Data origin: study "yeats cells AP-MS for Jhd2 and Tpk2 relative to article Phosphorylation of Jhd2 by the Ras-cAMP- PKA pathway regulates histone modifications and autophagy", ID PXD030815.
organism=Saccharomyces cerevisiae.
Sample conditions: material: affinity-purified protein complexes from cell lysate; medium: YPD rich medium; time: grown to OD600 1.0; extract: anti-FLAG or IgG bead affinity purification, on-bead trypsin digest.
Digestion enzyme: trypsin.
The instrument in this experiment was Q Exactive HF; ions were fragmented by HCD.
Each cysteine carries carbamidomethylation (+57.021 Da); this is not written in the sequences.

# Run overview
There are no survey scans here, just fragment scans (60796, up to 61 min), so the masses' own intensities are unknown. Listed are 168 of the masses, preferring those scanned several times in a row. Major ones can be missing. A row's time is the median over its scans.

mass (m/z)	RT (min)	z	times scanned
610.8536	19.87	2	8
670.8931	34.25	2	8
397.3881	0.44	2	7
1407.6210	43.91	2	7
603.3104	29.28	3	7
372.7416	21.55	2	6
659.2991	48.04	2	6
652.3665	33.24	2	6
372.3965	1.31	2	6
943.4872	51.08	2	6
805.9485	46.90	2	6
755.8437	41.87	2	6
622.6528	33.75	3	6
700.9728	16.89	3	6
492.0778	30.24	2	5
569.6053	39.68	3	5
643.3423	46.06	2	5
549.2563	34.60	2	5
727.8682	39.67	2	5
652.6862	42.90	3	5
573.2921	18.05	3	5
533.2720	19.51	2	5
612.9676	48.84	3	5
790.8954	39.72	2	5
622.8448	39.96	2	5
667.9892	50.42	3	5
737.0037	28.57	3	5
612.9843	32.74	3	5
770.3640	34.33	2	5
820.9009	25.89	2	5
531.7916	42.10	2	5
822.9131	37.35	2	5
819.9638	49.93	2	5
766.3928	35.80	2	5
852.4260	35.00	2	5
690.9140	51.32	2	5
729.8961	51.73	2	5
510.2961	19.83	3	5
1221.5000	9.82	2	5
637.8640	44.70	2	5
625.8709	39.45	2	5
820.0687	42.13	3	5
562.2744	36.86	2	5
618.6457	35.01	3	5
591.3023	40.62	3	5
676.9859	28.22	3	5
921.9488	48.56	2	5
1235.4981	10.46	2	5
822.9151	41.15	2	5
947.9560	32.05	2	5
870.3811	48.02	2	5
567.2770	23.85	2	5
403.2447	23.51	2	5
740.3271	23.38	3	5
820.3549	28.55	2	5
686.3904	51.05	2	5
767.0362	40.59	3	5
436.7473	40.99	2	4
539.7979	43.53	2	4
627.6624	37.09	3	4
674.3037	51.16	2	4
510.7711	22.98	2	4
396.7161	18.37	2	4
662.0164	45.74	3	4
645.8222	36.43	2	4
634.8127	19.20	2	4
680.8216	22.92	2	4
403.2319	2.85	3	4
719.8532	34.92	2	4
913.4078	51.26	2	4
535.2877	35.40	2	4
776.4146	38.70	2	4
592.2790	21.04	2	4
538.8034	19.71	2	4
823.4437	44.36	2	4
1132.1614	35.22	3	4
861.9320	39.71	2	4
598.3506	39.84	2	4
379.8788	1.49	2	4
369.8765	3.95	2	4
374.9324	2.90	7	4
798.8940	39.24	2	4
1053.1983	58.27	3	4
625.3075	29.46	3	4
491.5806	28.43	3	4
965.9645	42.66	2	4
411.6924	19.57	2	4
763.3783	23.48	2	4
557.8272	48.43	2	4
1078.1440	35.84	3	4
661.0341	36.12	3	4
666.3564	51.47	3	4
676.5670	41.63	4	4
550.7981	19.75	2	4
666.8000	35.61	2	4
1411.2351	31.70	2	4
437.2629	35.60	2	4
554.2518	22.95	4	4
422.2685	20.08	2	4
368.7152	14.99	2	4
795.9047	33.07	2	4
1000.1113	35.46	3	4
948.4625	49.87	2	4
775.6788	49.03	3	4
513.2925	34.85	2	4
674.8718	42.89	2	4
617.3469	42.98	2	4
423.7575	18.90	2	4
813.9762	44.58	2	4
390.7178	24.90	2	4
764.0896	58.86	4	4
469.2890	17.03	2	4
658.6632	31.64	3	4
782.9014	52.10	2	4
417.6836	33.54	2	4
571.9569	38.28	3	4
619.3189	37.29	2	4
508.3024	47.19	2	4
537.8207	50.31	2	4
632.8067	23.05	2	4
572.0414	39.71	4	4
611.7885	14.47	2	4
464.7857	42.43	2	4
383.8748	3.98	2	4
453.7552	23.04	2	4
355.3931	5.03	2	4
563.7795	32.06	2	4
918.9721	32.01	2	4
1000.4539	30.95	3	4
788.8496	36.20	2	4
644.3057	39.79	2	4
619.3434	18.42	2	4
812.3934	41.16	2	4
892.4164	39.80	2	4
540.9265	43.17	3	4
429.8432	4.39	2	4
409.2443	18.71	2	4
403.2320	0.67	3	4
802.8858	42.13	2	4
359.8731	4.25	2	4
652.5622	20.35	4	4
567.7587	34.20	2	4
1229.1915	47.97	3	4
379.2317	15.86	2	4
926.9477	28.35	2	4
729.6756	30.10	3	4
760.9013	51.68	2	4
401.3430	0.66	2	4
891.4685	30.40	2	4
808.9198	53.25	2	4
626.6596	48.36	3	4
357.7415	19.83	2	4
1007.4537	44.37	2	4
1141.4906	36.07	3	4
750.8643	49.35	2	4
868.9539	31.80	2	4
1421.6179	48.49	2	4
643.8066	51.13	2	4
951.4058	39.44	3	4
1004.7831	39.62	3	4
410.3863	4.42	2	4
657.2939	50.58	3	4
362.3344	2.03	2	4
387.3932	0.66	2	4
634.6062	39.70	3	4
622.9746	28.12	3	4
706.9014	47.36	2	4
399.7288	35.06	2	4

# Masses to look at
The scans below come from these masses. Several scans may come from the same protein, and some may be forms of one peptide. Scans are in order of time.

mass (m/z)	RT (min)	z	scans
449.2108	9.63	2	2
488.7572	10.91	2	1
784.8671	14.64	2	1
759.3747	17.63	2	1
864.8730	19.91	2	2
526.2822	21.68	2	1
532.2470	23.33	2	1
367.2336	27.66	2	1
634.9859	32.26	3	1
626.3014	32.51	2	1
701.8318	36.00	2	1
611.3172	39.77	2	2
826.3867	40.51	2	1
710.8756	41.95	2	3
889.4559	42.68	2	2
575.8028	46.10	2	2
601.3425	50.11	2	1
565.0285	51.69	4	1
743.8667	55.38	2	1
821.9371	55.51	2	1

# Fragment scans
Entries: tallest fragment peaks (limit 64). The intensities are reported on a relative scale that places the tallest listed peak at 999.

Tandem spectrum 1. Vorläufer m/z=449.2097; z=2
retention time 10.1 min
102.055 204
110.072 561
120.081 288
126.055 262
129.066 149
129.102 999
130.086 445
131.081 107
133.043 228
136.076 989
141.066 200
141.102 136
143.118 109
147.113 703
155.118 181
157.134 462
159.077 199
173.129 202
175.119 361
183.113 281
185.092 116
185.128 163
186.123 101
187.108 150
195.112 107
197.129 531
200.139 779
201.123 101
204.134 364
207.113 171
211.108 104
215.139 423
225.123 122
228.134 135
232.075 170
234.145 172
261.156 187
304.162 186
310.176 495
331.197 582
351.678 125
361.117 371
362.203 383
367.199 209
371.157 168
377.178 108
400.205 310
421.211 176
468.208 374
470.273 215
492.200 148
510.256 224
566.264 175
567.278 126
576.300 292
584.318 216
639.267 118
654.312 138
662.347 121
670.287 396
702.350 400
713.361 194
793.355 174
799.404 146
Possible peptides:
1. NLCAEYK - 95%
From: V-type proton ATPase catalytic subunit A (VMA1, P17255)
Annotation: 102.055: imm. E; 129.102: y1-H2O; 130.086: y1-NH3; 133.043: imm. C(cam); 136.076: imm. Y; 147.113: y1; 200.139: a2; 211.108: b2-NH3; 228.134: b2; 310.176: y2; 361.117: int CAE; 421.211: y3-H2O; 510.256: y4; 670.287: y5

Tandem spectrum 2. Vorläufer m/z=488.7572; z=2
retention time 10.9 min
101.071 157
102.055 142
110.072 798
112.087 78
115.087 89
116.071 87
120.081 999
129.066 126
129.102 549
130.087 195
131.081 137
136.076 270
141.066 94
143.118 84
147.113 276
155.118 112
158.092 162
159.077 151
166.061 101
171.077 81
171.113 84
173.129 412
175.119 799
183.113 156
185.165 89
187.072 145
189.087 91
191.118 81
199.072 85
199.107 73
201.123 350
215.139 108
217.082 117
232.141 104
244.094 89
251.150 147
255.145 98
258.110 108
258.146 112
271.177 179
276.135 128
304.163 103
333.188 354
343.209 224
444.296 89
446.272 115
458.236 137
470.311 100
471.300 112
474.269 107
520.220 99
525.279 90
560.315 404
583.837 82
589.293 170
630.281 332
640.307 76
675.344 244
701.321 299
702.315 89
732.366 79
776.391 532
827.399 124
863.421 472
Possible peptides:
1. LSTDNIGTR - 99%
From: V-type proton ATPase catalytic subunit A (VMA1, P17255)
Annotation: 112.087: imm. R-NH3; 158.092: y1-NH3; 173.129: a2; 175.119: y1; 183.113: b2-H2O; 201.123: b2; 333.188: y3; 446.272: y4; 560.315: y5; 675.344: y6; 776.391: y7; 863.421: y8

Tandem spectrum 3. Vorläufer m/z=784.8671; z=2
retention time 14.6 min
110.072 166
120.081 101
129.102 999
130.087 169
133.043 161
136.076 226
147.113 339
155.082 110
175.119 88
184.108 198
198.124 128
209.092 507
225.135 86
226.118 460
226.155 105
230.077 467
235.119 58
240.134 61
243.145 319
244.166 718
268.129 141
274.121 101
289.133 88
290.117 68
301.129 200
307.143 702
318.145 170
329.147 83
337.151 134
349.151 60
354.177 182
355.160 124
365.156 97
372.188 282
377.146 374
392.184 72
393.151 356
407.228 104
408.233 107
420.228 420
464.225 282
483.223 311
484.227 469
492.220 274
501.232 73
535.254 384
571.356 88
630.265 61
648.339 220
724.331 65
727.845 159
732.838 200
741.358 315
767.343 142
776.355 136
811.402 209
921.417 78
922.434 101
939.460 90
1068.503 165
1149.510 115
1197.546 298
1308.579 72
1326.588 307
Possible peptides:
1. NKEEEQYLDLCK - 99%
From: Thymidylate synthase (CDC21, P06785)
Annotation: 129.102: y1-H2O; 130.087: y1-NH3; 133.043: imm. C(cam); 136.076: imm. Y; 147.113: y1; 225.135: b2-H2O; 226.118: b2-NH3; 243.145: b2; 274.121: int LC; 289.133: y2-H2O; 290.117: y2-NH3; 307.143: y2; 354.177: b3-H2O; 355.160: b3-NH3; 372.188: b3; 392.184: int YLD; 420.228: y3; 483.223: b4-H2O; 501.232: b4; 535.254: y4; 648.339: y5; 727.845: y11++; 776.355: precursor-NH3++; 811.402: y6; 922.434: y7-NH3; 939.460: y7; 1068.503: y8; 1149.510: b9; 1197.546: y9; 1308.579: y10-H2O; 1326.588: y10

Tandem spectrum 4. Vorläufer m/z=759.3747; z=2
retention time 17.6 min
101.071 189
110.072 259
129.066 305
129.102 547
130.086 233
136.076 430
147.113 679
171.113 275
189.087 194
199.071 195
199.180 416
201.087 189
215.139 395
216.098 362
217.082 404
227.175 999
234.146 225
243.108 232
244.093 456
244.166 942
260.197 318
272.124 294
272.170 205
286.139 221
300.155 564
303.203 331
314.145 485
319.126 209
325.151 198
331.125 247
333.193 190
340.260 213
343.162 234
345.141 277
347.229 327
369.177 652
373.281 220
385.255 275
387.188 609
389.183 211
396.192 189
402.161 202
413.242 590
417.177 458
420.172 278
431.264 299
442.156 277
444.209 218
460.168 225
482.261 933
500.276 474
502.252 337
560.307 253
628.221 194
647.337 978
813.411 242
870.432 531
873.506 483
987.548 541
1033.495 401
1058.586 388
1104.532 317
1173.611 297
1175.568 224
Possible peptides:
1. AGDTDANLLSEQGVK - 99%
From: Thymidylate synthase (CDC21, P06785)
Annotation: 101.071: a2; 129.066: b2; 129.102: y1-H2O; 130.086: y1-NH3; 147.113: y1; 216.098: a3; 244.093: b3; 303.203: y3; 345.141: b4; 402.161: int TDAN; 431.264: y4; 442.156: b5-H2O; 460.168: b5; 560.307: y5; 628.221: b7-NH3; 647.337: y6; 873.506: y8; 987.548: y9; 1058.586: y10; 1173.611: y11

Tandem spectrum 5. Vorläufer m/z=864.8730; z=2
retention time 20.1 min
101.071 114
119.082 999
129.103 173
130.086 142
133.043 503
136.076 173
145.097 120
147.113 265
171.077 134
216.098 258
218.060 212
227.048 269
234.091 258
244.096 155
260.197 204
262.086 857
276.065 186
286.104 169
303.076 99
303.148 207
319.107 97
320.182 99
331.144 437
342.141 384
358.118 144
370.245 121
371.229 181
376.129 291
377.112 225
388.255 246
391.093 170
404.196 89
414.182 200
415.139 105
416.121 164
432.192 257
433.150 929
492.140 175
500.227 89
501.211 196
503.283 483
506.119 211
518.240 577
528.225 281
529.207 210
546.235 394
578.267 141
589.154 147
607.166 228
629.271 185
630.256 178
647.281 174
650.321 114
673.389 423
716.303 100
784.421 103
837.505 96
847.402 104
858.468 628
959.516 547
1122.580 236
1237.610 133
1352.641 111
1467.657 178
Possible peptides:
1. TCDDDYTGQGIDQLK - 99%
From: Thymidylate synthase (CDC21, P06785)
Annotation: 101.071: imm. Q; 129.103: y1-H2O; 130.086: y1-NH3; 133.043: imm. C(cam); 136.076: imm. Y; 147.113: y1; 234.091: a2; 260.197: y2; 262.086: b2; 370.245: y3-H2O; 371.229: y3-NH3; 377.112: b3; 388.255: y3; 391.093: int CDD; 492.140: b4; 503.283: y4; 506.119: int CDDD; 589.154: b5-H2O; 607.166: b5; 673.389: y6; 784.421: y7-NH3; 858.468: y8; 959.516: y9; 1122.580: y10; 1237.610: y11; 1352.641: y12; 1467.657: y13

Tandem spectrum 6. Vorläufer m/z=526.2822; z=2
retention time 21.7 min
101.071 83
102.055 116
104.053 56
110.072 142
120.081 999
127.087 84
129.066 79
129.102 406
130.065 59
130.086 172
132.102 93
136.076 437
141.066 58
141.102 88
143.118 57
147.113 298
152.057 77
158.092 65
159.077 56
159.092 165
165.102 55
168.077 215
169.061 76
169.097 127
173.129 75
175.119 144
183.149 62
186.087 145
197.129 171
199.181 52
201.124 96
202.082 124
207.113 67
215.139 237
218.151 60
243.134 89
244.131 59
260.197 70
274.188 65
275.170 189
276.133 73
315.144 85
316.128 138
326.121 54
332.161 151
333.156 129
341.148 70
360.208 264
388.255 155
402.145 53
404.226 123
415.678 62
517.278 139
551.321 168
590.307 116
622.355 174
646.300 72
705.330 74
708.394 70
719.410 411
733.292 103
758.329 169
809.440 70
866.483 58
Possible peptides:
1. QGFPAYLGAK - 99%
From: V-type proton ATPase catalytic subunit A (VMA1, P17255)
Annotation: 101.071: a1; 120.081: imm. F; 129.066: int GA; 129.102: y1-H2O; 130.086: y1-NH3; 136.076: imm. Y; 141.102: int PA-CO; 147.113: y1; 158.092: a2; 168.077: b2-H2O; 169.061: b2-NH3; 169.097: int PA; 186.087: b2; 201.124: y2-NH3; 218.151: y2; 275.170: y3; 315.144: b3-H2O; 316.128: b3-NH3; 332.161: int PAY; 333.156: b3; 360.208: y7++; 388.255: y4; 517.278: precursor-H2O++; 551.321: y5; 622.355: y6; 646.300: b6-H2O; 719.410: y7; 866.483: y8

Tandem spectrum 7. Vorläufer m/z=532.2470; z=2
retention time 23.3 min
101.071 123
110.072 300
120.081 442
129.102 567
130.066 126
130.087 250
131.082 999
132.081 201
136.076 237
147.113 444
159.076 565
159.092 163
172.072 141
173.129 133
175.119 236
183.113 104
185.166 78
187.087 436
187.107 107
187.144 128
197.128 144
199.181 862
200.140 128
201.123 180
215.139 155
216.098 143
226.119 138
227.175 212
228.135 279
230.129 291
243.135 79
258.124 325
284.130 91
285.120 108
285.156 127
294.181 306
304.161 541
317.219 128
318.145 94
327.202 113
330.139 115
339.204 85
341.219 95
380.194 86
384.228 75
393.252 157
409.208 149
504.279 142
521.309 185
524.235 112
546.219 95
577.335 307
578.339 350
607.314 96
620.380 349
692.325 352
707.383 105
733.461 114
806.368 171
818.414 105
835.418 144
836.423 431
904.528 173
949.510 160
Possible peptides:
1. AWNPADFDK - 99%
From: Thymidylate synthase (CDC21, P06785)
Annotation: 120.081: imm. F; 129.102: y1-H2O; 130.087: y1-NH3; 147.113: y1; 159.092: imm. W; 230.129: a2; 258.124: b2; 409.208: y3; 524.235: y4; 692.325: y6; 806.368: y7

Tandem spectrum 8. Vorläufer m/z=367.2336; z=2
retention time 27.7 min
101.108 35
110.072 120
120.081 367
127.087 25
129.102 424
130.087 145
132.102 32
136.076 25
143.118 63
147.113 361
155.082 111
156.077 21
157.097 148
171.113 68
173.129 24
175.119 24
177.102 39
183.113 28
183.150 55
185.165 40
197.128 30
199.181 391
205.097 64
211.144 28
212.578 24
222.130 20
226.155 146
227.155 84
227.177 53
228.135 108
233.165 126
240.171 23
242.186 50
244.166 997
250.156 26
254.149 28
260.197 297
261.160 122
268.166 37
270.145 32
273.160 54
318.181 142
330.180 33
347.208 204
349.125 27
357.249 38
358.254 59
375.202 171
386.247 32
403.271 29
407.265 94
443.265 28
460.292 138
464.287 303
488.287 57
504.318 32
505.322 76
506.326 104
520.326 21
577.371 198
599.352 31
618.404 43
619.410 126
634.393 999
Possible peptides:
1. VGLGFLK - 99%
From: V-type proton ATPase catalytic subunit A (VMA1, P17255)
Annotation: 101.108: imm. K; 120.081: imm. F; 129.102: a2; 130.087: y1-NH3; 143.118: int GL-CO; 147.113: y1; 157.097: b2; 171.113: int GL; 177.102: int GF-CO; 205.097: int GF; 228.135: int GLG; 233.165: int FL-CO; 242.186: a3; 260.197: y2; 261.160: int FL; 318.181: int LGF; 375.202: int GLGF; 407.265: y3; 464.287: y4; 577.371: y5; 634.393: y6

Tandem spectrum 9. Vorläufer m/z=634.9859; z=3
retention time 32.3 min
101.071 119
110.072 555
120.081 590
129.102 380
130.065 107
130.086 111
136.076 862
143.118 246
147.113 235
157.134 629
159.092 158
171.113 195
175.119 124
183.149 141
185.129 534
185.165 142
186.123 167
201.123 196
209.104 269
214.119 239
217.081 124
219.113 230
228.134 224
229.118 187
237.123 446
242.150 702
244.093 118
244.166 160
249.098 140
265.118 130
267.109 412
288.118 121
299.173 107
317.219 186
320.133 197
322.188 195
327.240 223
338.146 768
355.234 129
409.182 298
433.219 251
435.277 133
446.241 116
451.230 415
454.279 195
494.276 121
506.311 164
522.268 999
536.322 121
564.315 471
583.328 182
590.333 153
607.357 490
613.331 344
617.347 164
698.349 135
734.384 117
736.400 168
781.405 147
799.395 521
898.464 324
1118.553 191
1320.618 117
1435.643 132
Possible peptides:
1. LAGLIDSDGYVTDEHGIK - 99%
From: V-type proton ATPase catalytic subunit A (VMA1, P17255)
Annotation: 110.072: imm. H; 129.102: y1-H2O; 130.086: y1-NH3; 136.076: imm. Y; 147.113: y1; 157.134: a2; 185.129: b2; 242.150: b3; 317.219: y3; 327.240: a4; 355.234: b4; 454.279: y4; 522.268: y9-H2O++; 583.328: y5; 698.349: y6; 799.395: y7; 898.464: y8; 1118.553: y10; 1320.618: b13; 1435.643: y13

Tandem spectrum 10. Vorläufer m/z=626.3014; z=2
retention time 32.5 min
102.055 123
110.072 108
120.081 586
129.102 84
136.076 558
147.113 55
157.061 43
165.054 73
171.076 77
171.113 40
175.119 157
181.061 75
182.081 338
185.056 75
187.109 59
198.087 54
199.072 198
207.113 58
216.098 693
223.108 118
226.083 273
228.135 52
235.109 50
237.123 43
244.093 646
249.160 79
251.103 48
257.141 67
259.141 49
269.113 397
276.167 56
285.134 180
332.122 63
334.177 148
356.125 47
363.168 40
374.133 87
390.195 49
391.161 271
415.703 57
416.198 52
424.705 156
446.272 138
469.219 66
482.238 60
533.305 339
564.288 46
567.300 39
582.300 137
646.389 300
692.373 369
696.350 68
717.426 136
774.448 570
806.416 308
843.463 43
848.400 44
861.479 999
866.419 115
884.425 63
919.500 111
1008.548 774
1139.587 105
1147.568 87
Possible peptides:
1. HFPSINTSVSY - 99%
From: V-type proton ATPase catalytic subunit A (VMA1, P17255)
Annotation: 110.072: imm. H; 120.081: imm. F; 136.076: imm. Y; 182.081: y1; 251.103: y2-H2O; 257.141: a2; 269.113: y2; 285.134: b2; 390.195: b7-H2O++; 469.219: b4; 564.288: b5-H2O; 582.300: b5; 696.350: b6; 866.419: b8-H2O; 884.425: b8

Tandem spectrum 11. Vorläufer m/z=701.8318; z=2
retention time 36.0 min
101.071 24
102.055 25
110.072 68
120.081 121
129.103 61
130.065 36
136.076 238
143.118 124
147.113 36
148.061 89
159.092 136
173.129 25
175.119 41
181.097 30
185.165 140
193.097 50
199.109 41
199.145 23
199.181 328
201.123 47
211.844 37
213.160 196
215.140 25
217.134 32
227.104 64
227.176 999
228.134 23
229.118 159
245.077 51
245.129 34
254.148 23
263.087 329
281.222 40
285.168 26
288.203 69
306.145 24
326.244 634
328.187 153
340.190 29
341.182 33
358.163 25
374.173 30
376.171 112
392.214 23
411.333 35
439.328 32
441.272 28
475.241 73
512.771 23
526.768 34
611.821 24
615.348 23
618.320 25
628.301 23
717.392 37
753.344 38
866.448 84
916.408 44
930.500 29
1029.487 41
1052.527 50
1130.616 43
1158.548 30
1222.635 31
Possible peptides:
1. FPELYTEMSGTK - 90%
From: V-type proton ATPase catalytic subunit A (VMA1, P17255)
Annotation: 102.055: imm. E; 120.081: imm. F; 129.103: y1-H2O; 136.076: imm. Y; 147.113: y1; 217.134: a2; 245.129: b2; 374.173: b3; 392.214: y4; 628.301: y11++; 753.344: y7; 916.408: y8; 1029.487: y9; 1158.548: y10

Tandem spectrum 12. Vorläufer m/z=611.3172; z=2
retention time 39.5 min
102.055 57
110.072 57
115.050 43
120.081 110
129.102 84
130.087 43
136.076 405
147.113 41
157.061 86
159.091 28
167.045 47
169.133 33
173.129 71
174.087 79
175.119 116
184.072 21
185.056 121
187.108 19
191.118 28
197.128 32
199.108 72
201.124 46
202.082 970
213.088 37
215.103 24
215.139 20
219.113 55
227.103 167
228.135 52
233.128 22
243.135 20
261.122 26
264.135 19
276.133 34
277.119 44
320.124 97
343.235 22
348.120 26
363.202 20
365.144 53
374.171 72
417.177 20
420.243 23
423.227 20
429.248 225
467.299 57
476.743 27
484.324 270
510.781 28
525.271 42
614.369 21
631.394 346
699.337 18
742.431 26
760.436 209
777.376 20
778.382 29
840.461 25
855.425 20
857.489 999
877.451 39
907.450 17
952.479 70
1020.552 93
Possible peptides:
1. SNYPEFPVLR - 99%
From: V-type proton ATPase catalytic subunit A (VMA1, P17255)
Annotation: 102.055: imm. E; 120.081: imm. F; 136.076: imm. Y; 169.133: int PV-CO; 174.087: a2; 175.119: y1; 184.072: b2-H2O; 185.056: b2-NH3; 197.128: int PV; 199.108: int PE-CO; 202.082: b2; 227.103: int PE; 233.128: int YP-CO; 261.122: int YP; 277.119: int EF; 348.120: b3-NH3; 365.144: b3; 374.171: int PEF; 420.243: y7-H2O++; 429.248: y7++; 467.299: y4-NH3; 484.324: y4; 510.781: y8++; 614.369: y5-NH3; 631.394: y5; 742.431: y6-H2O; 760.436: y6; 840.461: y7-NH3; 857.489: y7; 1020.552: y8

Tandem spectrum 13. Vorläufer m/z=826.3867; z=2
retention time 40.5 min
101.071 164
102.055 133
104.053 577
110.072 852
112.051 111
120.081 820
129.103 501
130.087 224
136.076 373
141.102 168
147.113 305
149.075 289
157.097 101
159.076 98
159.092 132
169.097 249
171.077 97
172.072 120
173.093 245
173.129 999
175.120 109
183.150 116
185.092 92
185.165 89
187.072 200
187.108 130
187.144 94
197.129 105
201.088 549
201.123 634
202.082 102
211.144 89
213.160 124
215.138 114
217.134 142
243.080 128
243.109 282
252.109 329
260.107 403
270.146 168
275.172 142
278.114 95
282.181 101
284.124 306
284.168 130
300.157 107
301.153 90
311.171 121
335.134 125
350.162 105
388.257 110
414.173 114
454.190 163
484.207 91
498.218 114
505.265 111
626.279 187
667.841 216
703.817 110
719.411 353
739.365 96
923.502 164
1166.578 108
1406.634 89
Compared with scan 6, the neutral mass is about 600.21 Da heavier. The peaks in common include scan 6's y1, y3, y4 and y7.
Possible peptides:
1. GEMPADQGFPAYLGAK - 90%
From: V-type proton ATPase catalytic subunit A (VMA1, P17255)
Annotation: 101.071: imm. Q; 102.055: imm. E; 104.053: imm. M; 120.081: imm. F; 129.103: y1-H2O; 130.087: y1-NH3; 136.076: imm. Y; 147.113: y1; 159.076: a2; 187.072: b2; 201.123: y2-NH3; 275.172: y3; 284.124: int PAD; 388.257: y4; 667.841: y13++; 719.411: y7; 923.502: y9; 1166.578: y11

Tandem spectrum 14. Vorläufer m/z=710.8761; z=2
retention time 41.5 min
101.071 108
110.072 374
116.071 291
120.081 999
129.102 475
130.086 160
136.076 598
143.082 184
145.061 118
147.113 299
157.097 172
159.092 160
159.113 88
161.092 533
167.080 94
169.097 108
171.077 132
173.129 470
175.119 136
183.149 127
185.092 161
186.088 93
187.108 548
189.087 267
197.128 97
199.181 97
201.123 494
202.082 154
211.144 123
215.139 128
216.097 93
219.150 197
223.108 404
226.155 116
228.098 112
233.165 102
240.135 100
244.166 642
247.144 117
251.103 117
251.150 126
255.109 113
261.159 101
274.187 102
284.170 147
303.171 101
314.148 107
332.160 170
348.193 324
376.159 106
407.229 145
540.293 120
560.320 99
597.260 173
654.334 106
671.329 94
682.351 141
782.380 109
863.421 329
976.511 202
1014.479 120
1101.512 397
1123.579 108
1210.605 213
Relative to scan 2, this peptide measures about 444.24 Da heavier. Shared peaks include that scan's y1, y5 and y8.
Possible peptides:
1. IPSFLSTDNIGTR - 90%
From: V-type proton ATPase catalytic subunit A (VMA1, P17255)
Annotation: 120.081: imm. F; 175.119: y1; 183.149: a2; 211.144: b2; 560.320: y5; 654.334: y12++; 863.421: y8; 976.511: y9; 1123.579: y10; 1210.605: y11

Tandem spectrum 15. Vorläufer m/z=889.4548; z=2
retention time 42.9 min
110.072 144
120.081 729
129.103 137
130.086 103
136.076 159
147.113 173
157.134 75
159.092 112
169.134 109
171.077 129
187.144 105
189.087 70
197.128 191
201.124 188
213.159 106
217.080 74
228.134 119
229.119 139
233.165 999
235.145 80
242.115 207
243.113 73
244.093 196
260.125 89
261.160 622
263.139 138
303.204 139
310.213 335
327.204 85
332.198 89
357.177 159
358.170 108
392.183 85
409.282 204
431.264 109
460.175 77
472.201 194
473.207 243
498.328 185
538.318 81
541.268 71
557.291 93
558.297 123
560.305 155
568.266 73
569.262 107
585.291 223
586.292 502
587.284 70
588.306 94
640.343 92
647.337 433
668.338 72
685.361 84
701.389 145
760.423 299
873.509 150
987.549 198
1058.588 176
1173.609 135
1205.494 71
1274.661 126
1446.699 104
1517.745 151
Against scan 4, this peptide measures about 260.16 Da heavier. Recurring here: scan 4's y3, y4, y5, y6, y8, y9, y10 and y11.
Possible peptides:
1. FLAGDTDANLLSEQGVK - 99%
From: Thymidylate synthase (CDC21, P06785)
Annotation: 120.081: imm. F; 129.103: y1-H2O; 130.086: y1-NH3; 147.113: y1; 189.087: int DT-CO; 201.124: int LS; 217.080: int DT; 228.134: int NL; 233.165: a2; 244.093: int AGD; 261.160: b2; 303.204: y3; 332.198: b3; 357.177: int LAGD; 431.264: y4; 560.305: y5; 587.284: b6-H2O; 647.337: y6; 760.423: y7; 873.509: y8; 987.549: y9; 1058.588: y10; 1173.609: y11; 1274.661: y12; 1446.699: y14; 1517.745: y15

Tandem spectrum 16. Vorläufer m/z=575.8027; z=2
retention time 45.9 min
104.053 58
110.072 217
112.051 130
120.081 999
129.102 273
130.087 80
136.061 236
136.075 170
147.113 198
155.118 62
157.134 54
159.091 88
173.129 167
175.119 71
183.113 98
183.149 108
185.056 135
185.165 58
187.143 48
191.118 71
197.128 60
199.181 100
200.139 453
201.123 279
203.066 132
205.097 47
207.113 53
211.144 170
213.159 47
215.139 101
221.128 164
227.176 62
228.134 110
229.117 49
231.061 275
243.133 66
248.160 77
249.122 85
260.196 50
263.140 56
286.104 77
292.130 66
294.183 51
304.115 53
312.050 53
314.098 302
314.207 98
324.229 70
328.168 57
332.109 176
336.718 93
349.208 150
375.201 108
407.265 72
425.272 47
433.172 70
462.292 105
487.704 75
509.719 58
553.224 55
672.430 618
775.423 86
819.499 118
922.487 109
Possible peptides:
1. DDTFPLLTTK - 99%
From: Thymidylate synthase (CDC21, P06785)
Annotation: 120.081: imm. F; 129.102: y1-H2O; 130.087: y1-NH3; 147.113: y1; 203.066: a2; 231.061: b2; 248.160: y2; 304.115: a3; 314.098: b3-H2O; 324.229: int PLL; 332.109: b3; 336.718: y6++; 349.208: y3; 462.292: y4; 672.430: y6; 819.499: y7

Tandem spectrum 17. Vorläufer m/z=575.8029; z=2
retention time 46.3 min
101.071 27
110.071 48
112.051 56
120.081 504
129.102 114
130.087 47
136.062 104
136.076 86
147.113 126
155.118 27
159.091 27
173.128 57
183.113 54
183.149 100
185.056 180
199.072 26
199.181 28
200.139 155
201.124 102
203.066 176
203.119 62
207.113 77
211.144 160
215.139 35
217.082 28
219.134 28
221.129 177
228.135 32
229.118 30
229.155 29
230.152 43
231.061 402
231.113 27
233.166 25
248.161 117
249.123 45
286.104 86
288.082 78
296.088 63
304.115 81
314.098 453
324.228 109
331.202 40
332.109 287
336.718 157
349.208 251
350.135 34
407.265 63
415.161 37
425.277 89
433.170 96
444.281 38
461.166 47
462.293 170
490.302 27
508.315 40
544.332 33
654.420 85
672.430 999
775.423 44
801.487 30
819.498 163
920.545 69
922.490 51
Same precursor as scan 16 and at about the same time. Recurring here: scan 16's b3, y1, y2, y3, y4, y6, y6++ and y7.
Possible peptides:
1. DDTFPLLTTK - 99%
From: Thymidylate synthase (CDC21, P06785)
Annotation: 120.081: imm. F; 129.102: y1-H2O; 130.087: y1-NH3; 147.113: y1; 183.149: int PL-CO; 199.072: int DT-H2O; 203.066: a2; 211.144: int PL; 215.139: int LT; 217.082: int DT; 221.129: int TF-CO; 230.152: y2-H2O; 231.061: b2; 231.113: int TF-H2O; 248.161: y2; 249.123: int TF; 304.115: a3; 314.098: b3-H2O; 324.228: int PLL; 331.202: y3-H2O; 332.109: b3; 336.718: y6++; 349.208: y3; 425.277: int PLLT; 444.281: y4-H2O; 461.166: b4-H2O; 462.293: y4; 654.420: y6-H2O; 672.430: y6; 801.487: y7-H2O; 819.498: y7; 920.545: y8

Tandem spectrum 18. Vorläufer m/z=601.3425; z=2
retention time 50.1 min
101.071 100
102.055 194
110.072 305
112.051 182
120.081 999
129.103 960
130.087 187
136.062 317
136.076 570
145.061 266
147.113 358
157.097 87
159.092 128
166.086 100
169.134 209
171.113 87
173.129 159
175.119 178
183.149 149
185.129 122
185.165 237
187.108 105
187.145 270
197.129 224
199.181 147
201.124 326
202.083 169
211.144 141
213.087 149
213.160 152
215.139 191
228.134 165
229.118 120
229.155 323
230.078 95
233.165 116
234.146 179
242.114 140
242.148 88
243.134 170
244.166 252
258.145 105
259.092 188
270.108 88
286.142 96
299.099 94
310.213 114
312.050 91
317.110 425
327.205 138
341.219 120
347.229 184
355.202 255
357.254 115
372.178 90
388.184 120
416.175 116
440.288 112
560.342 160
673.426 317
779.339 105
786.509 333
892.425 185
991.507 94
Possible peptides:
1. SGGDVLLNVLSK - 99%
From: V-type proton ATPase catalytic subunit A (VMA1, P17255)
Annotation: 129.103: y1-H2O; 130.087: y1-NH3; 145.061: b2; 147.113: y1; 202.083: b3; 230.078: int GGD; 234.146: y2; 299.099: b4-H2O; 317.110: b4; 327.205: int LNV; 341.219: int LLN; 347.229: y3; 388.184: a5; 416.175: b5; 440.288: int VLLN; 560.342: y5; 673.426: y6; 786.509: y7

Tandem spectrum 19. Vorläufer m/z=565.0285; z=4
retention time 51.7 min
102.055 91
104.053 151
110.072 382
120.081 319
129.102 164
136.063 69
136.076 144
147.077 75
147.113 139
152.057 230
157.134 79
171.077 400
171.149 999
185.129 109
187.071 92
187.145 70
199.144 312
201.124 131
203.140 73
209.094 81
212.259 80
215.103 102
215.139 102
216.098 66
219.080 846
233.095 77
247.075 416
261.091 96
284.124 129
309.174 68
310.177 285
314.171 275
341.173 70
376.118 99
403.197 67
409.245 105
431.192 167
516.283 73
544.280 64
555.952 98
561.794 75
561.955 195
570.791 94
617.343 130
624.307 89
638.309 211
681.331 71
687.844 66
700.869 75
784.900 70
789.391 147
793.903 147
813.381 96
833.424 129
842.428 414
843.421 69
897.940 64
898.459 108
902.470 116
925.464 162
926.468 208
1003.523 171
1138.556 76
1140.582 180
Possible peptides:
1. VVDMEPGEFIHTLGDAHVYK - 99%
From: Thymidylate synthase (CDC21, P06785)
Annotation: 102.055: imm. E; 104.053: imm. M; 110.072: imm. H; 120.081: imm. F; 129.102: y1-H2O; 136.076: imm. Y; 147.077: y2-NH3++; 147.113: y1; 171.149: a2; 187.071: int GE; 187.145: int TL-CO; 199.144: b2; 215.103: int VD; 215.139: int TL; 219.080: int DM-CO; 233.095: int ME-CO; 247.075: int DM; 261.091: int ME; 284.124: int EPG; 309.174: y5++; 310.177: y2; 314.171: b3; 376.118: int DME; 409.245: y3; 431.192: int PGEF; 544.280: int PGEFI; 561.794: y10-H2O++; 561.955: y15+++; 570.791: y10++; 617.343: y5; 700.869: y12++; 784.900: y14-H2O++; 789.391: y7; 793.903: y14++; 833.424: y15-H2O++; 842.428: y15++; 897.940: y16-H2O++; 902.470: y8; 1003.523: y9; 1140.582: y10

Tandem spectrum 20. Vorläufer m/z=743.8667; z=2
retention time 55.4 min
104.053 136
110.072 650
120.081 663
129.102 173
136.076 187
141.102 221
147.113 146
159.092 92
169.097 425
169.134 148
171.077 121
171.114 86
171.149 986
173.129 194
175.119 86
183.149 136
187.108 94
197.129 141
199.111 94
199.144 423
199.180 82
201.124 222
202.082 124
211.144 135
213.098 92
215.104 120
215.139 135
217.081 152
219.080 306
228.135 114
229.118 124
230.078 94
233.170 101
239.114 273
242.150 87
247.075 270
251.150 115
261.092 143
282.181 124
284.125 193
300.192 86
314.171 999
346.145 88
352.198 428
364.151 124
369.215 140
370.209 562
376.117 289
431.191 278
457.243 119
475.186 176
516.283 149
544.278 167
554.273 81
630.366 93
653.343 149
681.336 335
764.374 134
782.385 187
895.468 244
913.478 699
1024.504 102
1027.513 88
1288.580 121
Compared with scan 19, this peptide measures about 770.37 Da lighter. Recurring here: that scan's b2 and b3. Moved by the same mass, divided by the ion's charge: scan 19's y10 to 370.209 (y3 here), y15++ to 457.243 (y8++ here).
Possible peptides:
1. VVDMEPGEFIHTL - 75%
2. other - 25%
From: Thymidylate synthase (CDC21, P06785), if the peptide is right
Annotation: 104.053: imm. M; 110.072: imm. H; 120.081: imm. F; 171.149: a2; 187.108: int VD-CO; 199.144: b2; 215.104: int VD; 215.139: y2-H2O; 219.080: int DM-CO; 239.114: int HT; 247.075: int DM; 251.150: int IH; 261.092: int ME; 284.125: int EPG; 314.171: b3; 346.145: int VDM; 352.198: y3-H2O; 370.209: y3; 376.117: int DME; 431.191: int PGEF; 457.243: y8++; 475.186: int VDME; 544.278: int PGEFI; 630.366: y5; 681.336: int PGEFIH; 895.468: y8-H2O; 913.478: y8; 1024.504: y9-H2O; 1288.580: y11

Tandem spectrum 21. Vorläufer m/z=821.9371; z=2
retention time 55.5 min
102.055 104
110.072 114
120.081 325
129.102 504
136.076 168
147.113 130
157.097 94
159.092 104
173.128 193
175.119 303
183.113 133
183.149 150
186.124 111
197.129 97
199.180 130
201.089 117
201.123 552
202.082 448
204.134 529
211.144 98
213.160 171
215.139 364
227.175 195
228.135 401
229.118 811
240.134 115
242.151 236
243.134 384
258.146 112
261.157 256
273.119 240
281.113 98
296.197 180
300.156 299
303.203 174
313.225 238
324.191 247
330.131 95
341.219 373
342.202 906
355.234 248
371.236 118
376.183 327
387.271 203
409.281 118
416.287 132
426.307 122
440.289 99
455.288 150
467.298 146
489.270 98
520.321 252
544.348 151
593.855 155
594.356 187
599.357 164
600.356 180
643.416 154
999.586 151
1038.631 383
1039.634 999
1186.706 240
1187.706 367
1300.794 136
Possible peptides:
1. SNAEELEQVVQLVGK - 90%
From: V-type proton ATPase catalytic subunit A (VMA1, P17255)
Annotation: 102.055: imm. E; 129.102: y1-H2O; 147.113: y1; 186.124: y2-H2O; 202.082: b2; 204.134: y2; 273.119: b3; 303.203: y3; 416.287: y4; 544.348: y5; 643.416: y6; 999.586: y9

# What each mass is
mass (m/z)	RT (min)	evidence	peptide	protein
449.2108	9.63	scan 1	NLCAEYK	VMA1
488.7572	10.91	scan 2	LSTDNIGTR	VMA1
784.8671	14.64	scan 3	NKEEEQYLDLCK	CDC21
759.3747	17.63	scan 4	AGDTDANLLSEQGVK	CDC21
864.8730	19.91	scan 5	TCDDDYTGQGIDQLK	CDC21
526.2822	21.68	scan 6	QGFPAYLGAK	VMA1
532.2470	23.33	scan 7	AWNPADFDK	CDC21
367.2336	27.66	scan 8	VGLGFLK	VMA1
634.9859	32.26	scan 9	LAGLIDSDGYVTDEHGIK	VMA1
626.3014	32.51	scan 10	HFPSINTSVSY	VMA1
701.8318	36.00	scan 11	FPELYTEMSGTK	VMA1
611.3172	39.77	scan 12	SNYPEFPVLR	VMA1
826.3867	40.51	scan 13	GEMPADQGFPAYLGAK	VMA1
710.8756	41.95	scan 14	IPSFLSTDNIGTR	VMA1
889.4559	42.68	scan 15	FLAGDTDANLLSEQGVK	CDC21
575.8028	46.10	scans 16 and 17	DDTFPLLTTK	CDC21
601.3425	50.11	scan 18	SGGDVLLNVLSK	VMA1
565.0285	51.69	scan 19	VVDMEPGEFIHTLGDAHVYK	CDC21
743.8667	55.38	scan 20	VVDMEPGEFIHTL (uncertain)	CDC21, if the peptide is right
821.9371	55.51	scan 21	SNAEELEQVVQLVGK	VMA1

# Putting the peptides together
- Scans 1, 2, 6, 8, 9, 10, 11, 12, 13, 14, 18 and 21: 12 peptides of V-type proton ATPase catalytic subunit A (VMA1, P17255). These scans cover residues 530-536, 574-580, 586-598, 602-619, 669-680, 752-763, 827-842, 905-915, 928-937 and 945-959 of its 1071 residues.
- Scans 3, 4, 5, 7, 15, 16, 17 and 19: 7 peptides of Thymidylate synthase (CDC21, P06785). These scans cover residues 7-18, 50-59, 73-89, 130-144, 163-171 and 231-250 of its 304 residues. Scan 20 may belong here too.